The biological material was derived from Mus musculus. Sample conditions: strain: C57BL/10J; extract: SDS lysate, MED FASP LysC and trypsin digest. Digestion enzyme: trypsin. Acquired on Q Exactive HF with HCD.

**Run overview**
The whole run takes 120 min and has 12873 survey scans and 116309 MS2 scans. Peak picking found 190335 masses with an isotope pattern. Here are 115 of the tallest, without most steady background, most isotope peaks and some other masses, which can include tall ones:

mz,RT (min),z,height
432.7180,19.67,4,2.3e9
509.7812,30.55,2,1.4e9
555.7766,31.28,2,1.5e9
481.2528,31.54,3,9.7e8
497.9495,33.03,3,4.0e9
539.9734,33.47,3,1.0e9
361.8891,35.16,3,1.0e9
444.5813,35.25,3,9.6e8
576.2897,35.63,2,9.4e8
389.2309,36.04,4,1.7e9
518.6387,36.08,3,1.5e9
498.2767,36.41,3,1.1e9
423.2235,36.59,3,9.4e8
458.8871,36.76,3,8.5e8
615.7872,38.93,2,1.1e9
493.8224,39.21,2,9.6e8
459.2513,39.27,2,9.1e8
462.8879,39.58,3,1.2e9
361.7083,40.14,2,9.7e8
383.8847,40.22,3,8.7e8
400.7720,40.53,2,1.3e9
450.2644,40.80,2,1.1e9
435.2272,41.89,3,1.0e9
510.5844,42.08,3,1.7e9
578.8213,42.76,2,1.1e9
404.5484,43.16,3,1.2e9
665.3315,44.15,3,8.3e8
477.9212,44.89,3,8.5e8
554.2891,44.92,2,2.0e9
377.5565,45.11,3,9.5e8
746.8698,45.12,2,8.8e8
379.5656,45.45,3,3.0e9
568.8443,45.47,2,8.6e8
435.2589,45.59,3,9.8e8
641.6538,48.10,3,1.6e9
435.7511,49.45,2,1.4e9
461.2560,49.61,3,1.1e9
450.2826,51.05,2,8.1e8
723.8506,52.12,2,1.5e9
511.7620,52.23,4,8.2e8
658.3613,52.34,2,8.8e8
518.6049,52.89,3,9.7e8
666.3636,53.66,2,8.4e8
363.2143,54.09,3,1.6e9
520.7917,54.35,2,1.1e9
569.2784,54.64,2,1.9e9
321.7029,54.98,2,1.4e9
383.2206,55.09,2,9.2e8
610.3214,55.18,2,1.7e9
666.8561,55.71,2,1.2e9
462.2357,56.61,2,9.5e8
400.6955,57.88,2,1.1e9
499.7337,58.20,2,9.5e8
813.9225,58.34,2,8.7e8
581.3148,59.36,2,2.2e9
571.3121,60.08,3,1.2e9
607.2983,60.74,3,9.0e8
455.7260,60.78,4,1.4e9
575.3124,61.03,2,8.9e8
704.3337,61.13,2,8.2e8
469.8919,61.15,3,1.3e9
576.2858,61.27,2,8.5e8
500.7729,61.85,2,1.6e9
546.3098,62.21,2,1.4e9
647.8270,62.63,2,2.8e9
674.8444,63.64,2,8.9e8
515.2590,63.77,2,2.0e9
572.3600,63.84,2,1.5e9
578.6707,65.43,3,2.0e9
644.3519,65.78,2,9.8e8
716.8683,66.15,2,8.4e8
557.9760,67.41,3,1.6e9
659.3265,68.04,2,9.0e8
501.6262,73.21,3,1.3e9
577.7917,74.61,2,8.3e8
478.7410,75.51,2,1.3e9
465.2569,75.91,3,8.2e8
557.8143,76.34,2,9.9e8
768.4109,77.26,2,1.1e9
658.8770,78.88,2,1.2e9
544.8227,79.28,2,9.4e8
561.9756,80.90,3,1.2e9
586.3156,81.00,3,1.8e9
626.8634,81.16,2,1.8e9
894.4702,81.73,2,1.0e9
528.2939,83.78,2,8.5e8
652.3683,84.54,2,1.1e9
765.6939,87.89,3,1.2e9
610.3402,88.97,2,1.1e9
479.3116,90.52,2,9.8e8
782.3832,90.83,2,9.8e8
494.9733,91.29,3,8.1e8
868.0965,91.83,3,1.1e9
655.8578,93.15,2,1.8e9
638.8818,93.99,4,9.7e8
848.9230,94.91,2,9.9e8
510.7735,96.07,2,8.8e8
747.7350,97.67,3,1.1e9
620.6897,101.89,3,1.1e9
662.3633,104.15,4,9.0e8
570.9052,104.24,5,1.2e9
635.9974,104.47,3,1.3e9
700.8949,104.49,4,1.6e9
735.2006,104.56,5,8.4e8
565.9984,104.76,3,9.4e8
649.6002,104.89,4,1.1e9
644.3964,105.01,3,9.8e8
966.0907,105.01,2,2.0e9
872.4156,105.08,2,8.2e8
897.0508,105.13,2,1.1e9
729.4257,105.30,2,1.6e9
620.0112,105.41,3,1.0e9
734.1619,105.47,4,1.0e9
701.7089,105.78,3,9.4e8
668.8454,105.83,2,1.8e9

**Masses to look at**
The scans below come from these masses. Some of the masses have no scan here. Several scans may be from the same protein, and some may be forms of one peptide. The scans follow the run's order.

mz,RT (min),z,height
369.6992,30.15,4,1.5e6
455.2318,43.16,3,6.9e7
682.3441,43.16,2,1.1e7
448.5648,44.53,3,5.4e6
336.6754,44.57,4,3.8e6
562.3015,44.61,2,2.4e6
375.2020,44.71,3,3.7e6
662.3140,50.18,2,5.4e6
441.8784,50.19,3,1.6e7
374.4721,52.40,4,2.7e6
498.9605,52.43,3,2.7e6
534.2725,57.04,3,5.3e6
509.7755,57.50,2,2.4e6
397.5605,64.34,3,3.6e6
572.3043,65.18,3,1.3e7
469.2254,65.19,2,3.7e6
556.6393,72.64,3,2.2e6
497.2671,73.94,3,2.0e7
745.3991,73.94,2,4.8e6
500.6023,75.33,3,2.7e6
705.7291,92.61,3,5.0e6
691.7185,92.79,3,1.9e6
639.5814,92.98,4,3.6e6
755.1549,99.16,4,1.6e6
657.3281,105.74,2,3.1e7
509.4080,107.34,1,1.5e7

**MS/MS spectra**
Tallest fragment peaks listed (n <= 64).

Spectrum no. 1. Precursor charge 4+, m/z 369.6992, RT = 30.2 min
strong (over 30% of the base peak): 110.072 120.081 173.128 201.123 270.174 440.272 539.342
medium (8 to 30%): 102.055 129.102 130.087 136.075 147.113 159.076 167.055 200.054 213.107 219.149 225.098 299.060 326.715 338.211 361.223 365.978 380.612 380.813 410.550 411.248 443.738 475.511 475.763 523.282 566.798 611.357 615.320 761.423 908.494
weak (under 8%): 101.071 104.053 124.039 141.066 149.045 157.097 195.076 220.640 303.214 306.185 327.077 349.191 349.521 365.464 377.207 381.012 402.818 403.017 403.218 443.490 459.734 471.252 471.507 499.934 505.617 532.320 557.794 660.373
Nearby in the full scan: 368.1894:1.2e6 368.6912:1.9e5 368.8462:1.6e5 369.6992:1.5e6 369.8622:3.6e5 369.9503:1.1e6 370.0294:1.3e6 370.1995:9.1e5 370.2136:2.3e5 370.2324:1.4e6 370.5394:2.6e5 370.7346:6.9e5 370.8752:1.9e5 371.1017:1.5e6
Shortlist:
#1 VFPSHFTQQRTK: very strong
Protein: E3 ubiquitin-protein ligase HUWE1 (Huwe1, Q7TMY8)
Fragment ions:
101.071  imm Q
110.072  imm H
120.081  imm F
129.102  y1-H2O
130.087  y1-NH3
147.113  y1
219.149  a2
349.191  y8+++
410.550  y10+++
523.282  y8++
532.320  y4
557.794  y9-H2O++
566.798  y9++
615.320  y10++
660.373  y5
761.423  y6
908.494  y7

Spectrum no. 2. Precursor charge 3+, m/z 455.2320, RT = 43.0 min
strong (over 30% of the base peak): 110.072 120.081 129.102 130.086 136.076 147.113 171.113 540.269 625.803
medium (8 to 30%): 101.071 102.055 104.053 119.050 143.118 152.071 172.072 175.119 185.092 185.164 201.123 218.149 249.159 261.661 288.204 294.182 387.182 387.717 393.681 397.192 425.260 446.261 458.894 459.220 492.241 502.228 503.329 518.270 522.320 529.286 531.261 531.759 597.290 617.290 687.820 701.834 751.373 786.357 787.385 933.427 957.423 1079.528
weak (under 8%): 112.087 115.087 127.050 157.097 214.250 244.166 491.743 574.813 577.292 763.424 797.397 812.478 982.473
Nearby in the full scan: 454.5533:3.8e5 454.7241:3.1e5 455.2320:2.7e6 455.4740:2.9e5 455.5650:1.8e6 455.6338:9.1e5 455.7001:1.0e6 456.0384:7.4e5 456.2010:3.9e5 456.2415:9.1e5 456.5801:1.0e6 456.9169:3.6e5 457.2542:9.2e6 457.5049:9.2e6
Shortlist:
#1 LGNPTDRNVCFK: very strong
Protein: Vesicle-associated membrane protein-associated protein B (Vapb, Q9QY76)
Fragment ions:
112.087  imm R-NH3
120.081  imm F
129.102  y1-H2O
130.086  y1-NH3
143.118  a2
147.113  y1
171.113  b2
172.072  internal-GN
294.182  y2
397.192  y3
491.743  y8++
531.261  y9-H2O++
531.759  y9-NH3++
540.269  y9++
597.290  y10++
617.290  y11-NH3++
625.803  y11++
982.473  y8
1079.528  y9

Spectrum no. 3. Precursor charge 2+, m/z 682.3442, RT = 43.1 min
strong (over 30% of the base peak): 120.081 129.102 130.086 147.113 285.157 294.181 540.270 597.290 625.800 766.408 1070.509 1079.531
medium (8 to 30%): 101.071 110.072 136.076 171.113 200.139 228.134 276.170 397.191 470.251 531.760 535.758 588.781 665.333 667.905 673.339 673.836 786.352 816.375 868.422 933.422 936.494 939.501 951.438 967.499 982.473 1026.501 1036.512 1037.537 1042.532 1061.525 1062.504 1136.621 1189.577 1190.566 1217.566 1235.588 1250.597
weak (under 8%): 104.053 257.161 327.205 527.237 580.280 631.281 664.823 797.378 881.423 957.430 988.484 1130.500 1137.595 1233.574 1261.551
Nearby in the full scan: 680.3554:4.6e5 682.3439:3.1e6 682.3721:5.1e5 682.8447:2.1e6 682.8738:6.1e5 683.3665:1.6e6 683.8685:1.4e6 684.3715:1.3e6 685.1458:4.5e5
Same neutral mass as scan 2, in a different charge state and at about the same time. Recurring here: scan 2's y1, y2, y3, y8, y9, y9++, y10++ and y11++.
Shortlist:
#1 LGNPTDRNVCFK: very strong
Protein: Vesicle-associated membrane protein-associated protein B (Vapb, Q9QY76)
Fragment ions:
120.081  imm F
129.102  y1-H2O
130.086  y1-NH3
147.113  y1
171.113  b2
257.161  a3
276.170  y2-H2O
285.157  b3
294.181  y2
397.191  y3
527.237  b10-NH3++
531.760  y9-NH3++
535.758  b10++
540.270  y9++
580.280  b6-H2O
588.781  y10-NH3++
597.290  y10++
625.800  y11++
673.339  precursor-H2O++
673.836  precursor-NH3++
766.408  y6
868.422  b8
881.423  y7
939.501  a9
967.499  b9
982.473  y8
1061.525  y9-H2O
1062.504  y9-NH3
1070.509  b10
1079.531  y9
1189.577  a11
1217.566  b11
1233.574  y11-NH3
1250.597  y11

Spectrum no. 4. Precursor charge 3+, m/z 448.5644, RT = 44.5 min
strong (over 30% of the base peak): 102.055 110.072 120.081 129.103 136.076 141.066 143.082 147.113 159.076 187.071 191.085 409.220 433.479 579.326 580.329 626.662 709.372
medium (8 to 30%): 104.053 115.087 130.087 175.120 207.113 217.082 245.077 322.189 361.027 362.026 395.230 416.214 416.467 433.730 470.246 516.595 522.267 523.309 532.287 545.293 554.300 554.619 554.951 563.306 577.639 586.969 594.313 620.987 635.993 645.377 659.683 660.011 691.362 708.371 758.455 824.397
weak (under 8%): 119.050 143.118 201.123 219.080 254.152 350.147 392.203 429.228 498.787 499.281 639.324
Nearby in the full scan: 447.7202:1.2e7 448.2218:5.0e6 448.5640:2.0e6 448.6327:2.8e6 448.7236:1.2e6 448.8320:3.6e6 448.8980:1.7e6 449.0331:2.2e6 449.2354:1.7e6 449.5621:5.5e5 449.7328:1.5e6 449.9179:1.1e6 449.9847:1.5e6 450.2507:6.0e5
Shortlist:
#1 SMETHIIHTFK: very strong
Protein: Riboflavin kinase (Rfk, Q8CFV9)
Fragment ions:
102.055  imm E
104.053  imm M
110.072  imm H
120.081  imm F
129.103  y1-H2O
130.087  y1-NH3
147.113  y1
191.085  a2
219.080  b2
395.230  y3
498.787  y8++
532.287  y4
554.300  y9-H2O++
563.306  y9++
645.377  y5
758.455  y6

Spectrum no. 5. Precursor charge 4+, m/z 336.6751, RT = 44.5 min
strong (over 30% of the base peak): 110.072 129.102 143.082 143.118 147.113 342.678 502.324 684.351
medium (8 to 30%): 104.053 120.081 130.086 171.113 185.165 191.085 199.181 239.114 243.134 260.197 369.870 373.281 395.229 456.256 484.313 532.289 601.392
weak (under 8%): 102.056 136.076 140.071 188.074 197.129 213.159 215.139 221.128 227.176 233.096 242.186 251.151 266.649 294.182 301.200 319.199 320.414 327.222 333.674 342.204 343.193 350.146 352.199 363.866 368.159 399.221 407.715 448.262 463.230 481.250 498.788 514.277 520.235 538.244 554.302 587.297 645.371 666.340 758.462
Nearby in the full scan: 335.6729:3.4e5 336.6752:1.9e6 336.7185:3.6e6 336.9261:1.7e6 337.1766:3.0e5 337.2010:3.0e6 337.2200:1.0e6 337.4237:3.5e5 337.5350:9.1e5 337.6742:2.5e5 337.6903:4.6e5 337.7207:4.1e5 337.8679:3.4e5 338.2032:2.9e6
The same neutral mass as scan 4, at another charge and at about the same time. Shared peaks include scan 4's y1, y3, y4, y5, y6 and y8++.
Shortlist:
#1 SMETHIIHTFK: very strong
Protein: Riboflavin kinase (Rfk, Q8CFV9)
Fragment ions:
102.056  imm E
104.053  imm M
110.072  imm H
120.081  imm F
129.102  y1-H2O
130.086  y1-NH3
147.113  y1
191.085  a2
266.649  y4++
294.182  y2
350.146  internal-ETH-H2O
352.199  internal-THI
368.159  internal-ETH
395.229  y3
448.262  y7++
498.788  y8++
514.277  y4-H2O
532.289  y4
554.302  y9-H2O++
645.371  y5
758.462  y6
Probable co-eluting peptide: VLIPMHTAK/3 at m/z 337.20, with b2 213.159, y3 319.199, y4 456.256, y5 587.297, y6 684.351

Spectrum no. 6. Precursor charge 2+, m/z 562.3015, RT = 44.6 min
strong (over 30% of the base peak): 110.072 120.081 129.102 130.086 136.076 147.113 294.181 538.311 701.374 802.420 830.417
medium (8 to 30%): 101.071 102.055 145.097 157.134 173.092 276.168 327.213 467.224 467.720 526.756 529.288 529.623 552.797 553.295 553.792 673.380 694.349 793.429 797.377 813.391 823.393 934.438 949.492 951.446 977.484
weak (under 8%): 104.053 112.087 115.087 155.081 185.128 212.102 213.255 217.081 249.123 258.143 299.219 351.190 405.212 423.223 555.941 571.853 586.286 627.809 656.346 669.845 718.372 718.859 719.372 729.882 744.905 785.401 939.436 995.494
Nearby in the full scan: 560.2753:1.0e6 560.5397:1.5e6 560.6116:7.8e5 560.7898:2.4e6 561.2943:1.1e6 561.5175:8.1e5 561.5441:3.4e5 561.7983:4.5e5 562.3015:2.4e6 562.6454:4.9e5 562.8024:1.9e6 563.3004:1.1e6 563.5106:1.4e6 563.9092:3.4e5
Shortlist:
#1 RGIPNYEFK: very strong
Protein: Ubiquitin recognition factor in ER-associated degradation protein 1 (Ufd1, P70362)
Fragment ions:
102.055  imm E
112.087  imm R-NH3
120.081  imm F
129.102  y1-H2O
130.086  y1-NH3
136.076  imm Y
147.113  y1
212.102  internal-PN
276.168  y2-H2O
294.181  y2
299.219  a3
327.213  b3
351.190  b6++
405.212  y3-H2O
423.223  y3
538.311  b5
553.295  precursor-H2O++
553.792  precursor-NH3++
586.286  y4
673.380  a6
701.374  b6
797.377  y6
802.420  a7
813.391  b7-NH3
830.417  b7
949.492  a8
977.484  b8

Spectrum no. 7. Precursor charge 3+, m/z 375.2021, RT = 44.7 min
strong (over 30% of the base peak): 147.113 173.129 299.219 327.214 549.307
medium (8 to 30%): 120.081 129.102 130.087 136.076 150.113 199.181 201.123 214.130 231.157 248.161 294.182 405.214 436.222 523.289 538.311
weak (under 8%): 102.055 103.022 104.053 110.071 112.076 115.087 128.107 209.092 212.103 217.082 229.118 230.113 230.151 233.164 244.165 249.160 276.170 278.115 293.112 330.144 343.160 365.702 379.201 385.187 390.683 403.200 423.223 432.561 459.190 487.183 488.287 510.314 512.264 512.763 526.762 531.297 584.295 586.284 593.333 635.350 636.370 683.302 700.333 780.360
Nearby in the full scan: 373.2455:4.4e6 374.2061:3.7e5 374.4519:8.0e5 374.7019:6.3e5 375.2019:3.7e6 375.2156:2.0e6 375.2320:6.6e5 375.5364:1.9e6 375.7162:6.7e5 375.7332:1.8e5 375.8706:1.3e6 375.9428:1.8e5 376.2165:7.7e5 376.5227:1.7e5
The same neutral mass as scan 6, in a different charge state and at about the same time. Shared peaks include scan 6's b3, b5, y1, y2, y3 and y4.
Shortlist:
#1 RGIPNYEFK: very strong
Protein: Ubiquitin recognition factor in ER-associated degradation protein 1 (Ufd1, P70362)
Fragment ions:
102.055  imm E
120.081  imm F
129.102  y1-H2O
130.087  y1-NH3
136.076  imm Y
147.113  y1
214.130  b2
276.170  y2-H2O
294.182  y2
299.219  a3
327.214  b3
390.683  y6-NH3++
405.214  y3-H2O
423.223  y3
510.314  a5
538.311  b5
586.284  y4
683.302  y5-NH3
700.333  y5
780.360  y6-NH3

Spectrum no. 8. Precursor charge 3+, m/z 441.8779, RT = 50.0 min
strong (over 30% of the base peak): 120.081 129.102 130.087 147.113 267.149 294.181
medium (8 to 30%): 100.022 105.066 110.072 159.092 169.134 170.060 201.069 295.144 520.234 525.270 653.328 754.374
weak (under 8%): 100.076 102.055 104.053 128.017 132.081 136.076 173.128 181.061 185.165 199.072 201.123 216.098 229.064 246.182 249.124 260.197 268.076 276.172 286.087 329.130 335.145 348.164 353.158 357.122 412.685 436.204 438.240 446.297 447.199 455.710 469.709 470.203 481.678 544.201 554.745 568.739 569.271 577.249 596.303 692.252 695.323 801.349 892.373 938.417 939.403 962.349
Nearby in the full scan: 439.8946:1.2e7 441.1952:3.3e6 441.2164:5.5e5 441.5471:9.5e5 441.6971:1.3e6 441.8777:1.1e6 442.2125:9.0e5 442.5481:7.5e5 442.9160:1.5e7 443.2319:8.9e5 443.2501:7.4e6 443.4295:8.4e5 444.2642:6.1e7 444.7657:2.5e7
Shortlist:
#1 WDRCMADTVVK: very strong
Protein: MICOS complex subunit Mic10 (Micos10, Q7TNS2)
Fragment ions:
104.053  imm M
129.102  y1-H2O
130.087  y1-NH3
147.113  y1
159.092  imm W
173.128  y3++
246.182  y2
436.204  precursor-NH3+++
446.297  y4
481.678  b8-NH3++
544.201  b4-NH3
569.271  y10++
962.349  b8-NH3

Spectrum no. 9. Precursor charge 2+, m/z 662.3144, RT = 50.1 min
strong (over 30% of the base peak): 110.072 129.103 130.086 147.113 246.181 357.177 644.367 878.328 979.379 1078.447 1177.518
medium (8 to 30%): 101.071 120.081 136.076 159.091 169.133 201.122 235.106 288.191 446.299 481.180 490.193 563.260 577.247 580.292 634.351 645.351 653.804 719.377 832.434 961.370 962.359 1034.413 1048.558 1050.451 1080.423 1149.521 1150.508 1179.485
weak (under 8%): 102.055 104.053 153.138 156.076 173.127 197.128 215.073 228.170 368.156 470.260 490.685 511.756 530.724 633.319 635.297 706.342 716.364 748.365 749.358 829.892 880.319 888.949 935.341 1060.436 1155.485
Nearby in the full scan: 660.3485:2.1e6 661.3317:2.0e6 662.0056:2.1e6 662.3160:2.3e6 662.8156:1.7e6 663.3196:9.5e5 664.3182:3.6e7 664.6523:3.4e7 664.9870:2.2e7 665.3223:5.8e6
Same neutral mass as scan 8, at another charge and at about the same time. Shared peaks include scan 8's y1, y2 and y4.
Shortlist:
#1 WDRCMADTVVK: very strong
Protein: MICOS complex subunit Mic10 (Micos10, Q7TNS2)
Fragment ions:
104.053  imm M
129.103  y1-H2O
130.086  y1-NH3
147.113  y1
159.091  imm W
173.127  internal-TV-CO
201.122  internal-TV
228.170  y2-H2O
246.181  y2
446.299  y4
490.193  b8++
511.756  y9++
530.724  b9-H2O++
653.804  precursor-NH3++
878.328  b7
961.370  b8-H2O
962.359  b8-NH3
979.379  b8
1050.451  a9
1060.436  b9-H2O
1078.447  b9
1149.521  a10
1177.518  b10

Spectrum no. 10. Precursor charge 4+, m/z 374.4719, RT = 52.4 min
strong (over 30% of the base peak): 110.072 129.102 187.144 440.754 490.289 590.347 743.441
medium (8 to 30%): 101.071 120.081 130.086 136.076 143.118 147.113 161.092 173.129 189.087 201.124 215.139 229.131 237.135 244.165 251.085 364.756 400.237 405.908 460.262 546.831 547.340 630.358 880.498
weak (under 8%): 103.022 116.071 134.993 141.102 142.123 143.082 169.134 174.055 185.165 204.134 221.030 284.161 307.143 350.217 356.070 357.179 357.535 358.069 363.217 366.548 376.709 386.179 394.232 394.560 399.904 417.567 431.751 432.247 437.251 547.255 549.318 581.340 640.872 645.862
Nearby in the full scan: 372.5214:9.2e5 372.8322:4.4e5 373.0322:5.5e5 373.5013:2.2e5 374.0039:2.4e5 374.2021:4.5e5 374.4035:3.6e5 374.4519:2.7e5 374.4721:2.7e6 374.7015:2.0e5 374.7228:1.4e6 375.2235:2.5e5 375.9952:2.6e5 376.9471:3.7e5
Shortlist:
#1 TLTSIVHLERTPK: very strong
Protein: E3 ubiquitin-protein ligase HUWE1 (Huwe1, Q7TMY8)
Fragment ions:
110.072  imm H
129.102  y1-H2O
130.086  y1-NH3
147.113  y1
161.092  internal-TS-CO
173.129  internal-SI-CO
187.144  a2
189.087  internal-TS
201.124  internal-SI
215.139  b2
237.135  internal-VH
244.165  y2
350.217  internal-IVH
363.217  y6-H2O++
431.751  y7-H2O++
437.251  internal-SIVH
440.754  y7++
490.289  y8++
546.831  y9++
581.340  y10-H2O++
590.347  y10++
630.358  y5
640.872  y11++
743.441  y6
880.498  y7

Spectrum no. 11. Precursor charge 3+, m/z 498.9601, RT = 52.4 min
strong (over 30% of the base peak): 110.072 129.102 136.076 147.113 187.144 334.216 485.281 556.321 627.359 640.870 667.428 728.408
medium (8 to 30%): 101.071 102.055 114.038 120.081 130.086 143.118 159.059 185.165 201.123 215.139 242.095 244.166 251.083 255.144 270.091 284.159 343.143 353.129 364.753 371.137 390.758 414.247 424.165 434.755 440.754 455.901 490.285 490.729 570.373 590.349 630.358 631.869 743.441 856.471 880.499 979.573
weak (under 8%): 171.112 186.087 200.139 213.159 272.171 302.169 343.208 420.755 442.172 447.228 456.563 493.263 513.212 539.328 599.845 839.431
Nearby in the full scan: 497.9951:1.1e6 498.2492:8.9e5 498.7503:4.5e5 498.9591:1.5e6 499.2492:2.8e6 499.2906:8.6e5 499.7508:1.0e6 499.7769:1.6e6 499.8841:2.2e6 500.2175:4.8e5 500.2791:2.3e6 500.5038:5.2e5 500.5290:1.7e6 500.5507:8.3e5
Same neutral mass as scan 10, at another charge and at about the same time. Shared peaks include scan 10's y2, y5, y6, y7, y7++, y8++, y10++ and y11++.
Shortlist:
#1 TLTSIVHLERTPK: very strong
Protein: E3 ubiquitin-protein ligase HUWE1 (Huwe1, Q7TMY8)
Fragment ions:
102.055  imm E
110.072  imm H
129.102  y1-H2O
130.086  y1-NH3
147.113  y1
187.144  a2
215.139  b2
244.166  y2
284.159  internal-LTS-H2O
302.169  internal-LTS
440.754  y7++
490.285  y8++
590.349  y10++
630.358  y5
631.869  y11-H2O++
640.870  y11++
743.441  y6
880.499  y7
979.573  y8

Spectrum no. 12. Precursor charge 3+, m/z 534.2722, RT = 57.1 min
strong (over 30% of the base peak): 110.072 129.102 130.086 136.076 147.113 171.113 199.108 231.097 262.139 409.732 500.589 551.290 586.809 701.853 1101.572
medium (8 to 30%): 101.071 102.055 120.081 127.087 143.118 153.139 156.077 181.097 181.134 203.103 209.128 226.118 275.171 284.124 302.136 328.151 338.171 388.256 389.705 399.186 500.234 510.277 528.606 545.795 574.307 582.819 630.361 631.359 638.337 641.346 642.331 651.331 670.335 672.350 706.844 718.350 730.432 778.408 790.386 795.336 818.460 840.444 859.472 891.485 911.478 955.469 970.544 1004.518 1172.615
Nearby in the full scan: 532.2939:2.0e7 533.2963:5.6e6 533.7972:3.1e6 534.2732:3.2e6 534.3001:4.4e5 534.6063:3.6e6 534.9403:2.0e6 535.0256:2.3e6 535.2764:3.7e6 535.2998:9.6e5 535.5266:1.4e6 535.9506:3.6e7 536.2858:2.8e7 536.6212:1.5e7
Shortlist:
#1 TPTEAPADCRALIDK: very strong
Protein: E3 ubiquitin-protein ligase HUWE1 (Huwe1, Q7TMY8)
Fragment ions:
102.055  imm E
129.102  y1-H2O
130.086  y1-NH3
147.113  y1
171.113  a2
181.097  b2-H2O
199.108  b2
203.103  internal-TE-CO
231.097  internal-TE
262.139  y2
284.124  internal-PAD
302.136  internal-TEA
328.151  internal-PTE
399.186  internal-PTEA
409.732  y7++
500.234  b5
500.589  y14+++
551.290  y10++
586.809  y11++
642.331  y12-H2O++
651.331  y12++
670.335  b13++
701.853  y13++
818.460  y7
1004.518  y9
1101.572  y10
1172.615  y11

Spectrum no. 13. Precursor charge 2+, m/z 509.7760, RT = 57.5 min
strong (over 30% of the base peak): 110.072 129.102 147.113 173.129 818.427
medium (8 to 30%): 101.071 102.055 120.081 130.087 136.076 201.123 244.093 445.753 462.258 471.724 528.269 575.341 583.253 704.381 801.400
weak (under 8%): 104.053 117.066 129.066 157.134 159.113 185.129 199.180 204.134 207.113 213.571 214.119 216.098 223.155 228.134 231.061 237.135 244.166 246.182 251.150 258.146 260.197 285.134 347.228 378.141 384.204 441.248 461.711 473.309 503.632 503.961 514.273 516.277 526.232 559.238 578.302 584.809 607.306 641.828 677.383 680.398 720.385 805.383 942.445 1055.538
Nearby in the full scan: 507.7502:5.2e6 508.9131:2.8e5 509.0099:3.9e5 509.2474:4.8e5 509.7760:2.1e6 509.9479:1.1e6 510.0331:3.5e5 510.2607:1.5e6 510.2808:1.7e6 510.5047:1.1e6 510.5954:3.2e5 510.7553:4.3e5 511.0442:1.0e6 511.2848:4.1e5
Shortlist:
#1 SLNELDSLK: very strong
Protein: Oxysterol-binding protein 2 (Osbp2, Q5QNQ6)
Fragment ions:
102.055  imm E
129.102  y1-H2O
130.087  y1-NH3
147.113  y1
173.129  a2
201.123  b2
216.098  internal-NE-CO
228.134  internal-LN
244.093  internal-NE
260.197  y2
347.228  y3
462.258  y4
575.341  y5
704.381  y6
801.400  y7-NH3
818.427  y7

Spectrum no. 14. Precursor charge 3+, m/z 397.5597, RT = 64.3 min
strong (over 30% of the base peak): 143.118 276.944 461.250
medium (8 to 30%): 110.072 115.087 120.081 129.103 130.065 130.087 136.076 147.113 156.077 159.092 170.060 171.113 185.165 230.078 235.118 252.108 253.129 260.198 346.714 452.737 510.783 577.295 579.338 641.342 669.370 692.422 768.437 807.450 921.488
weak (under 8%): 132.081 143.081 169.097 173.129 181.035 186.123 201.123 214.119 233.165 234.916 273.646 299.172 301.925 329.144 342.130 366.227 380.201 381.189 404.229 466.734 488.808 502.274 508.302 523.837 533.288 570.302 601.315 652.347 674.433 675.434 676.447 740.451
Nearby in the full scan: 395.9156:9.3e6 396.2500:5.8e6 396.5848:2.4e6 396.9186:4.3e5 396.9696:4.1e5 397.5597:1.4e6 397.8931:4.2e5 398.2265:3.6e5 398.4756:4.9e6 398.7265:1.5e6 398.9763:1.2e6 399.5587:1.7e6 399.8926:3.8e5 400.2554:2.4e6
Shortlist:
#1 GLVNDLARVPH: very strong
Protein: E3 ubiquitin-protein ligase HUWE1 (Huwe1, Q7TMY8)
Fragment ions:
110.072  imm H
143.118  a2
156.077  y1
171.113  b2
186.123  internal-VN-CO
214.119  internal-VN
230.078  internal-ND
235.118  y2-H2O
253.129  y2
329.144  internal-VND
346.714  y6++
404.229  y7++
452.737  y8-NH3++
461.250  y8++
502.274  y9-NH3++
508.302  y4
510.783  y9++
579.338  y5
692.422  y6
807.450  y7
921.488  y8

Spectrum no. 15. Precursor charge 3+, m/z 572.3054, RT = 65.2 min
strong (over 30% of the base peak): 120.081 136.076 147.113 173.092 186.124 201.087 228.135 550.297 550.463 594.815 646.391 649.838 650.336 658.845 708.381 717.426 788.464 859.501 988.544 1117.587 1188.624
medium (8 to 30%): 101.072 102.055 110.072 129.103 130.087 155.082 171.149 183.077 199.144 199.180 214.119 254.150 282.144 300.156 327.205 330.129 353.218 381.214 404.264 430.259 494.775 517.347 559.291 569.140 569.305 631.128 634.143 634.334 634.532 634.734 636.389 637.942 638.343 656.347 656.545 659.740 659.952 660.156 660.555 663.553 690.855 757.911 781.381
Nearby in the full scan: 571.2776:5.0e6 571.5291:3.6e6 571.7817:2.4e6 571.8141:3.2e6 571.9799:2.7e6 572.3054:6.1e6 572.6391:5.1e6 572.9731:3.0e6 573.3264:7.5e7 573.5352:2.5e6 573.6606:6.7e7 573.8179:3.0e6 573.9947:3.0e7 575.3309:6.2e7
Shortlist:
#1 EAVVQAEEAAAEITRK: very strong
Protein: Nucleolar protein 56 (Nop56, Q9D6Z1)
Fragment ions:
101.072  imm Q
102.055  a1
129.103  y1-H2O
130.087  y1-NH3
147.113  y1
171.149  internal-VV-CO
173.092  a2
183.077  b2-H2O
199.144  internal-VV
201.087  b2
214.119  internal-AAA
228.135  internal-VQ
282.144  b3-H2O
300.156  b3
327.205  internal-VVQ
330.129  internal-AEE
381.214  b4-H2O
404.264  y3
494.775  y9++
517.347  y4
550.297  y10-H2O++
559.291  y10++
594.815  y11++
646.391  y5
649.838  y12-H2O++
650.336  y12-NH3++
658.845  y12++
708.381  y13++
717.426  y6
757.911  y14++
788.464  y7
859.501  y8
988.544  y9
1117.587  y10
1188.624  y11

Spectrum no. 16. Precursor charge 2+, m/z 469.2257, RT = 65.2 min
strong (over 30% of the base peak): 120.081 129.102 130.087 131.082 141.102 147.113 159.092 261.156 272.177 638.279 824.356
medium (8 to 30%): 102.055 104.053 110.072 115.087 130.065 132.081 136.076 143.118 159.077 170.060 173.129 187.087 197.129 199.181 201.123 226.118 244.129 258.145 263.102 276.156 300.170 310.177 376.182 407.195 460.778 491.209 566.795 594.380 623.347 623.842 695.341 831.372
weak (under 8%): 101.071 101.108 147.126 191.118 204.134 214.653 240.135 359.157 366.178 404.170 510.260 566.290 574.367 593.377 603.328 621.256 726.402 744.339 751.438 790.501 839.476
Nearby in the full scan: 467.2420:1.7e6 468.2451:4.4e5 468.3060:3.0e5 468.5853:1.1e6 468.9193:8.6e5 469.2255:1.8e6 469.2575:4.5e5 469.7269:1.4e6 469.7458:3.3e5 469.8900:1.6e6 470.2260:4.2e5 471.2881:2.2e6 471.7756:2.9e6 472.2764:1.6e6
Shortlist:
#1 LWFDDNK: very strong
Protein: Tetraspanin-9 (Tspan9, Q8BJU2)
Fragment ions:
101.108  imm K
120.081  imm F
129.102  y1-H2O
130.087  y1-NH3
147.113  y1
159.092  imm W
244.129  y2-NH3
261.156  y2
263.102  internal-FD
272.177  a2
300.170  b2
359.157  y3-NH3
376.182  y3
404.170  y6-NH3++
491.209  y4
621.256  y5-NH3
638.279  y5
824.356  y6

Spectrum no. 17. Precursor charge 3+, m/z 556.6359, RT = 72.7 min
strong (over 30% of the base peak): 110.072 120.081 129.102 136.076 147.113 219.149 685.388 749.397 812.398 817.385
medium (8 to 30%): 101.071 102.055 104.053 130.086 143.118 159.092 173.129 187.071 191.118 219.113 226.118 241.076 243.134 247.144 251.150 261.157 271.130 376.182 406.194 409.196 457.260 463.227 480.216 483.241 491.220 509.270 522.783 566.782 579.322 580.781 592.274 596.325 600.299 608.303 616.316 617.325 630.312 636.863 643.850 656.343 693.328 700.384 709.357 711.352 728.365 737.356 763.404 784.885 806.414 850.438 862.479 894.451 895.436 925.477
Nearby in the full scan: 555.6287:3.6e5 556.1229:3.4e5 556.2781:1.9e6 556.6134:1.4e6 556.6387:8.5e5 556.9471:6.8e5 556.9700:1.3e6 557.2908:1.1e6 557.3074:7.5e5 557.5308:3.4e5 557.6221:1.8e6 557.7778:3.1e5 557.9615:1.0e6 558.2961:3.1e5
Shortlist:
#1 HENVVNLIEICRTK: strong
Protein: Cyclin-dependent kinase 9 (Cdk9, Q99J95)
Fragment ions:
102.055  imm E
110.072  imm H
129.102  y1-H2O
130.086  y1-NH3
147.113  y1
480.216  b4
693.328  b6
749.397  y6
806.414  b7
862.479  y7
Probable co-eluting peptide: FVIHCHIPQWGSDK/3 at m/z 556.28, with b2 247.144, y4 406.194, y5 592.274, b5 600.299, b6 737.356, y7 817.385, b7 850.438

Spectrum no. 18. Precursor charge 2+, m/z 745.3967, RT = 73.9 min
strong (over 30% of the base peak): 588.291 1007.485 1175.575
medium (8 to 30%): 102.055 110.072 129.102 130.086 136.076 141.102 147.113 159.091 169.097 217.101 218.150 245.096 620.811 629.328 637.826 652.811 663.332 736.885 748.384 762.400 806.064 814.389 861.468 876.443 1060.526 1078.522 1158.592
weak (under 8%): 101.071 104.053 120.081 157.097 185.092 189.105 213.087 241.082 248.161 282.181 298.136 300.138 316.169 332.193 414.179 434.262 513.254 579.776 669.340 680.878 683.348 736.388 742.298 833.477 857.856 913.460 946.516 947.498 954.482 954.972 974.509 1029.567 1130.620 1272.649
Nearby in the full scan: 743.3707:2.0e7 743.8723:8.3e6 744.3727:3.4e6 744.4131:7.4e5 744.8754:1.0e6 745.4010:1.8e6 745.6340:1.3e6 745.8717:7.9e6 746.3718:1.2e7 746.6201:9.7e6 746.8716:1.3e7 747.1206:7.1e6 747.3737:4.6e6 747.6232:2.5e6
Shortlist:
#1 LRCVFELPAENAK: very strong
Protein: Vesicle-associated membrane protein-associated protein B (Vapb, Q9QY76)
Fragment ions:
102.055  imm E
120.081  imm F
129.102  y1-H2O
130.086  y1-NH3
147.113  y1
218.150  y2
282.181  internal-LPA
332.193  y3
629.328  y6
663.332  b12-H2O++
736.388  precursor-H2O++
736.885  precursor-NH3++
748.384  b6
833.477  a7
861.468  b7
1029.567  b9
1158.592  b10
1272.649  b11

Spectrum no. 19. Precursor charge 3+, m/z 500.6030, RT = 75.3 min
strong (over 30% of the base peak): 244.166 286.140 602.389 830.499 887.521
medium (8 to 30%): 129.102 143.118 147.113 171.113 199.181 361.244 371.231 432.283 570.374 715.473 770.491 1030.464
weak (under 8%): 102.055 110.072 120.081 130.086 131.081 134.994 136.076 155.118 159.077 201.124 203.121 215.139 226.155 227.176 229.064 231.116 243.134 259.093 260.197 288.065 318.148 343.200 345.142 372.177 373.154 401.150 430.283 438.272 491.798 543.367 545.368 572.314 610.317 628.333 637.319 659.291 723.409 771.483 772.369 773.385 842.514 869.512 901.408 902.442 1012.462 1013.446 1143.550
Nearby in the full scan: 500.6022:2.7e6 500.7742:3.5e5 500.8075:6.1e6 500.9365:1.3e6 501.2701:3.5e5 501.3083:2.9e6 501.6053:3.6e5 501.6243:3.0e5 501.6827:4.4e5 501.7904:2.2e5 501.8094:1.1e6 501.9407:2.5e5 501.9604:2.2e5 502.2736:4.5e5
Shortlist:
#1 LLEEICNLGRDPK: very strong
Protein: E3 ubiquitin-protein ligase HUWE1 (Huwe1, Q7TMY8)
Fragment ions:
102.055  imm E
129.102  y1-H2O
130.086  y1-NH3
147.113  y1
199.181  a2
226.155  y2-H2O
227.176  b2
244.166  y2
343.200  y6++
572.314  y5
637.319  y11++
902.442  y8

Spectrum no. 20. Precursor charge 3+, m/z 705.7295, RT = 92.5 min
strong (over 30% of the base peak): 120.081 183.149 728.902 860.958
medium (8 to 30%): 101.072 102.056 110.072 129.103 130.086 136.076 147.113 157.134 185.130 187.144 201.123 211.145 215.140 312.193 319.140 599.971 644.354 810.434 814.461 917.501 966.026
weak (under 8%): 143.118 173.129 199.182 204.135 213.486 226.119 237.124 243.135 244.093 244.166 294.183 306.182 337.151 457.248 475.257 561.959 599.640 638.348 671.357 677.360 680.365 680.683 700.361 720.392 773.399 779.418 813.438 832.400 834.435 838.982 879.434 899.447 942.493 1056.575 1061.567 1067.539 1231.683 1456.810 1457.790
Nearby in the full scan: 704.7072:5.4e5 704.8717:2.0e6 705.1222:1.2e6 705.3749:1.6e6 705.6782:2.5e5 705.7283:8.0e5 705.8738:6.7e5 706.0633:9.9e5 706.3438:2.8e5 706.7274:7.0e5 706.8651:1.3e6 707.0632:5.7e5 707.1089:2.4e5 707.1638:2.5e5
Shortlist:
#1 LAPITYPQGLAMAREIGSVK: strong
Protein: Ras-related C3 botulinum toxin substrate 3 (Rac3, P60764)
Fragment ions:
101.072  imm Q
102.056  imm E
129.103  y1-H2O
130.086  y1-NH3
136.076  imm Y
147.113  y1
157.134  a2
183.149  internal-PI-CO
185.130  b2
187.144  internal-IT-CO
211.145  internal-PI
215.140  internal-IT
226.119  internal-PQ
243.135  internal-EI
294.183  internal-PIT-H2O
312.193  internal-PIT
475.257  internal-PITY
644.354  y18+++
720.392  y14-NH3++
728.902  y14++
810.434  y15++
860.958  y16++
917.501  y17++
966.026  y18++
1231.683  y12
1456.810  y14

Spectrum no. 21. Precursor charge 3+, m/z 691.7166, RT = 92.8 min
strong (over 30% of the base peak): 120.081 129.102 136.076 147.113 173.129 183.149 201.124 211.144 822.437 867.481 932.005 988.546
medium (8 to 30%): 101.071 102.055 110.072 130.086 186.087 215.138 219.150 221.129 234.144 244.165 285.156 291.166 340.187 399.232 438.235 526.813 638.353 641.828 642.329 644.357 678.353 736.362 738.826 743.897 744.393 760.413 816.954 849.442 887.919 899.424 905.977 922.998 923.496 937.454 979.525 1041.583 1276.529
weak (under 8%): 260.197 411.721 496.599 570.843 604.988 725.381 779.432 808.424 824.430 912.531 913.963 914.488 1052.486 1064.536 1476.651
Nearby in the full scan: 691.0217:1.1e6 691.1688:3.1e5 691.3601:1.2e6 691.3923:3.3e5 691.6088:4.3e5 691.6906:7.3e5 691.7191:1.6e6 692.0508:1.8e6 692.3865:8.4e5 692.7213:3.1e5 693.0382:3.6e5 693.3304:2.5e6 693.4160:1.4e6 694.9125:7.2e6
Shortlist:
#1 PLETLSRIVNQPSSLFGSK: very strong
Protein: E3 ubiquitin-protein ligase HUWE1 (Huwe1, Q7TMY8)
Fragment ions:
101.071  imm Q
102.055  imm E
120.081  imm F
129.102  y1-H2O
130.086  y1-NH3
147.113  y1
173.129  internal-LS-CO
183.149  a2
201.124  internal-LS
211.144  b2
215.138  internal-TL
234.144  y2
291.166  y3
340.187  b3
399.232  b7++
411.721  y8++
438.235  y4
638.353  y6
725.381  y7
760.413  y14++
816.954  y15++
822.437  y8
867.481  y16++
922.998  y17-H2O++
923.496  y17-NH3++
932.005  y17++
988.546  y18++
1064.536  y10

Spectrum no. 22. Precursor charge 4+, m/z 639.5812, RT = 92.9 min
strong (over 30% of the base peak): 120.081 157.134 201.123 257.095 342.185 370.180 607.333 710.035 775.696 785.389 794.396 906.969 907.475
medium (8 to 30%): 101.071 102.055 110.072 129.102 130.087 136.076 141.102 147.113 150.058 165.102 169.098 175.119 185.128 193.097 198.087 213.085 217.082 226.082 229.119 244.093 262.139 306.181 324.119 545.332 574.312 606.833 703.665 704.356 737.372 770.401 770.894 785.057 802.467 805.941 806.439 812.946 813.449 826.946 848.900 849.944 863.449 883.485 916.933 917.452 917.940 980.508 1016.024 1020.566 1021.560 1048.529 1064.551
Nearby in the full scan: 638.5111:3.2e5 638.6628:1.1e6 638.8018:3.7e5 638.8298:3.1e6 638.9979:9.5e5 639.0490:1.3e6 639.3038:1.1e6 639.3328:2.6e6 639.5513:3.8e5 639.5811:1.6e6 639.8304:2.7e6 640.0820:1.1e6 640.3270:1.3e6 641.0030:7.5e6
Shortlist:
#1 AIQDPAFSDGIRHVMDGSLPTSLK: very strong
Protein: E3 ubiquitin-protein ligase HUWE1 (Huwe1, Q7TMY8)
Fragment ions:
101.071  imm Q
110.072  imm H
120.081  imm F
129.102  y1-H2O
130.087  y1-NH3
147.113  y1
157.134  a2
185.128  b2
545.332  y5
574.312  y11++
710.035  y20+++
802.467  y8
805.941  y15++
806.439  y15++ iso1
863.449  y16++
906.969  y17++
907.475  y17++ iso1
980.508  y18++
1016.024  y19++
1048.529  y10
1064.551  y20++

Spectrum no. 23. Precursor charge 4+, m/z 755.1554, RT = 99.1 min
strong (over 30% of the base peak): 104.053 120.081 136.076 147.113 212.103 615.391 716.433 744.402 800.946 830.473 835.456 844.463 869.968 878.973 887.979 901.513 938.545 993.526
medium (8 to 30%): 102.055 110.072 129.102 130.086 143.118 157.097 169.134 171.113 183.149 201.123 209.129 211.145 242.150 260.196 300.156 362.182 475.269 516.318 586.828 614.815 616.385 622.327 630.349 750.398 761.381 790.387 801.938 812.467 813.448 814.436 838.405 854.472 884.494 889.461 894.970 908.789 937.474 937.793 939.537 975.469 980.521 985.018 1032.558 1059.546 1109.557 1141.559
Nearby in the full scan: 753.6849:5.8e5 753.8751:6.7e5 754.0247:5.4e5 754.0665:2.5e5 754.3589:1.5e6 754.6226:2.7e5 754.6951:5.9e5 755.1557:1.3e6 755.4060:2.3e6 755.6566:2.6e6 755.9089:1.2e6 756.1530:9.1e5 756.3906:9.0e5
Shortlist:
#1 GLVNDLARVPHSLDLSSPNMANTVNAALK: very strong
Protein: E3 ubiquitin-protein ligase HUWE1 (Huwe1, Q7TMY8)
Fragment ions:
104.053  imm M
110.072  imm H
129.102  y1-H2O
130.086  y1-NH3
143.118  a2
147.113  y1
171.113  b2
201.123  internal-SL
212.103  internal-PN
260.196  y2
300.156  internal-DLA
516.318  y5
586.828  b11++
615.391  y6
622.327  y12++
630.349  b12++
716.433  y7
744.402  b14++
800.946  b15++
812.467  y8-H2O
813.448  y8-NH3
830.473  y8
835.456  b16-H2O++
844.463  b16++
878.973  b17-H2O++
884.494  y9-NH3
887.979  b17++
901.513  y9
938.545  b9
985.018  b19-NH3++
993.526  b19++
1032.558  y10

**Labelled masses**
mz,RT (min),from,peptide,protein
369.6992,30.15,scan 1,VFPSHFTQQRTK,Huwe1
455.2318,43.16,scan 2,LGNPTDRNVCFK,Vapb
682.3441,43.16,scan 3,LGNPTDRNVCFK,Vapb
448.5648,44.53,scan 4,SMETHIIHTFK,Rfk
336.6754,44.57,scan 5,SMETHIIHTFK,Rfk
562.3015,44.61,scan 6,RGIPNYEFK,Ufd1
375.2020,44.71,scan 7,RGIPNYEFK,Ufd1
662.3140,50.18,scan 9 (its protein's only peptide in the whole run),WDRCMADTVVK,Micos10 (rests on one peptide)
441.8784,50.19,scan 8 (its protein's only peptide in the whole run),WDRCMADTVVK,Micos10 (rests on one peptide)
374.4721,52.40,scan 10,TLTSIVHLERTPK,Huwe1
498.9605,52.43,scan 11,TLTSIVHLERTPK,Huwe1
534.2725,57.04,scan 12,TPTEAPADCRALIDK,Huwe1
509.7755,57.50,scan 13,SLNELDSLK,Osbp2
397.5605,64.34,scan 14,GLVNDLARVPH,Huwe1
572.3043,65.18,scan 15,EAVVQAEEAAAEITRK,Nop56
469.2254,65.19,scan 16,LWFDDNK,Tspan9
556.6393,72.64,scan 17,HENVVNLIEICRTK,Cdk9
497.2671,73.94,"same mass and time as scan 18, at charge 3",LRCVFELPAENAK,Vapb
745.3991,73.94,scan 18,LRCVFELPAENAK,Vapb
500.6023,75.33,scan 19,LLEEICNLGRDPK,Huwe1
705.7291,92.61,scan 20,LAPITYPQGLAMAREIGSVK,Rac3
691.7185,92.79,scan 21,PLETLSRIVNQPSSLFGSK,Huwe1
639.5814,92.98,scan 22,AIQDPAFSDGIRHVMDGSLPTSLK,Huwe1
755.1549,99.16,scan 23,GLVNDLARVPHSLDLSSPNMANTVNAALK,Huwe1
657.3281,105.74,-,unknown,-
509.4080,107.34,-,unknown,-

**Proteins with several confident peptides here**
- Scans 1, 10, 11, 12, 14, 19, 21, 22 and 23: 8 peptides of E3 ubiquitin-protein ligase HUWE1 (Huwe1, Q7TMY8). These scans cover residues 11-25, 330-342, 518-541, 684-696, 2220-2267 and 3346-3357 of its 4377 residues.
- Scans 2, 3 and 18: 2 peptides of Vesicle-associated membrane protein-associated protein B (Vapb, Q9QY76). These scans cover residues 32-43 and 119-131 of its 243 residues.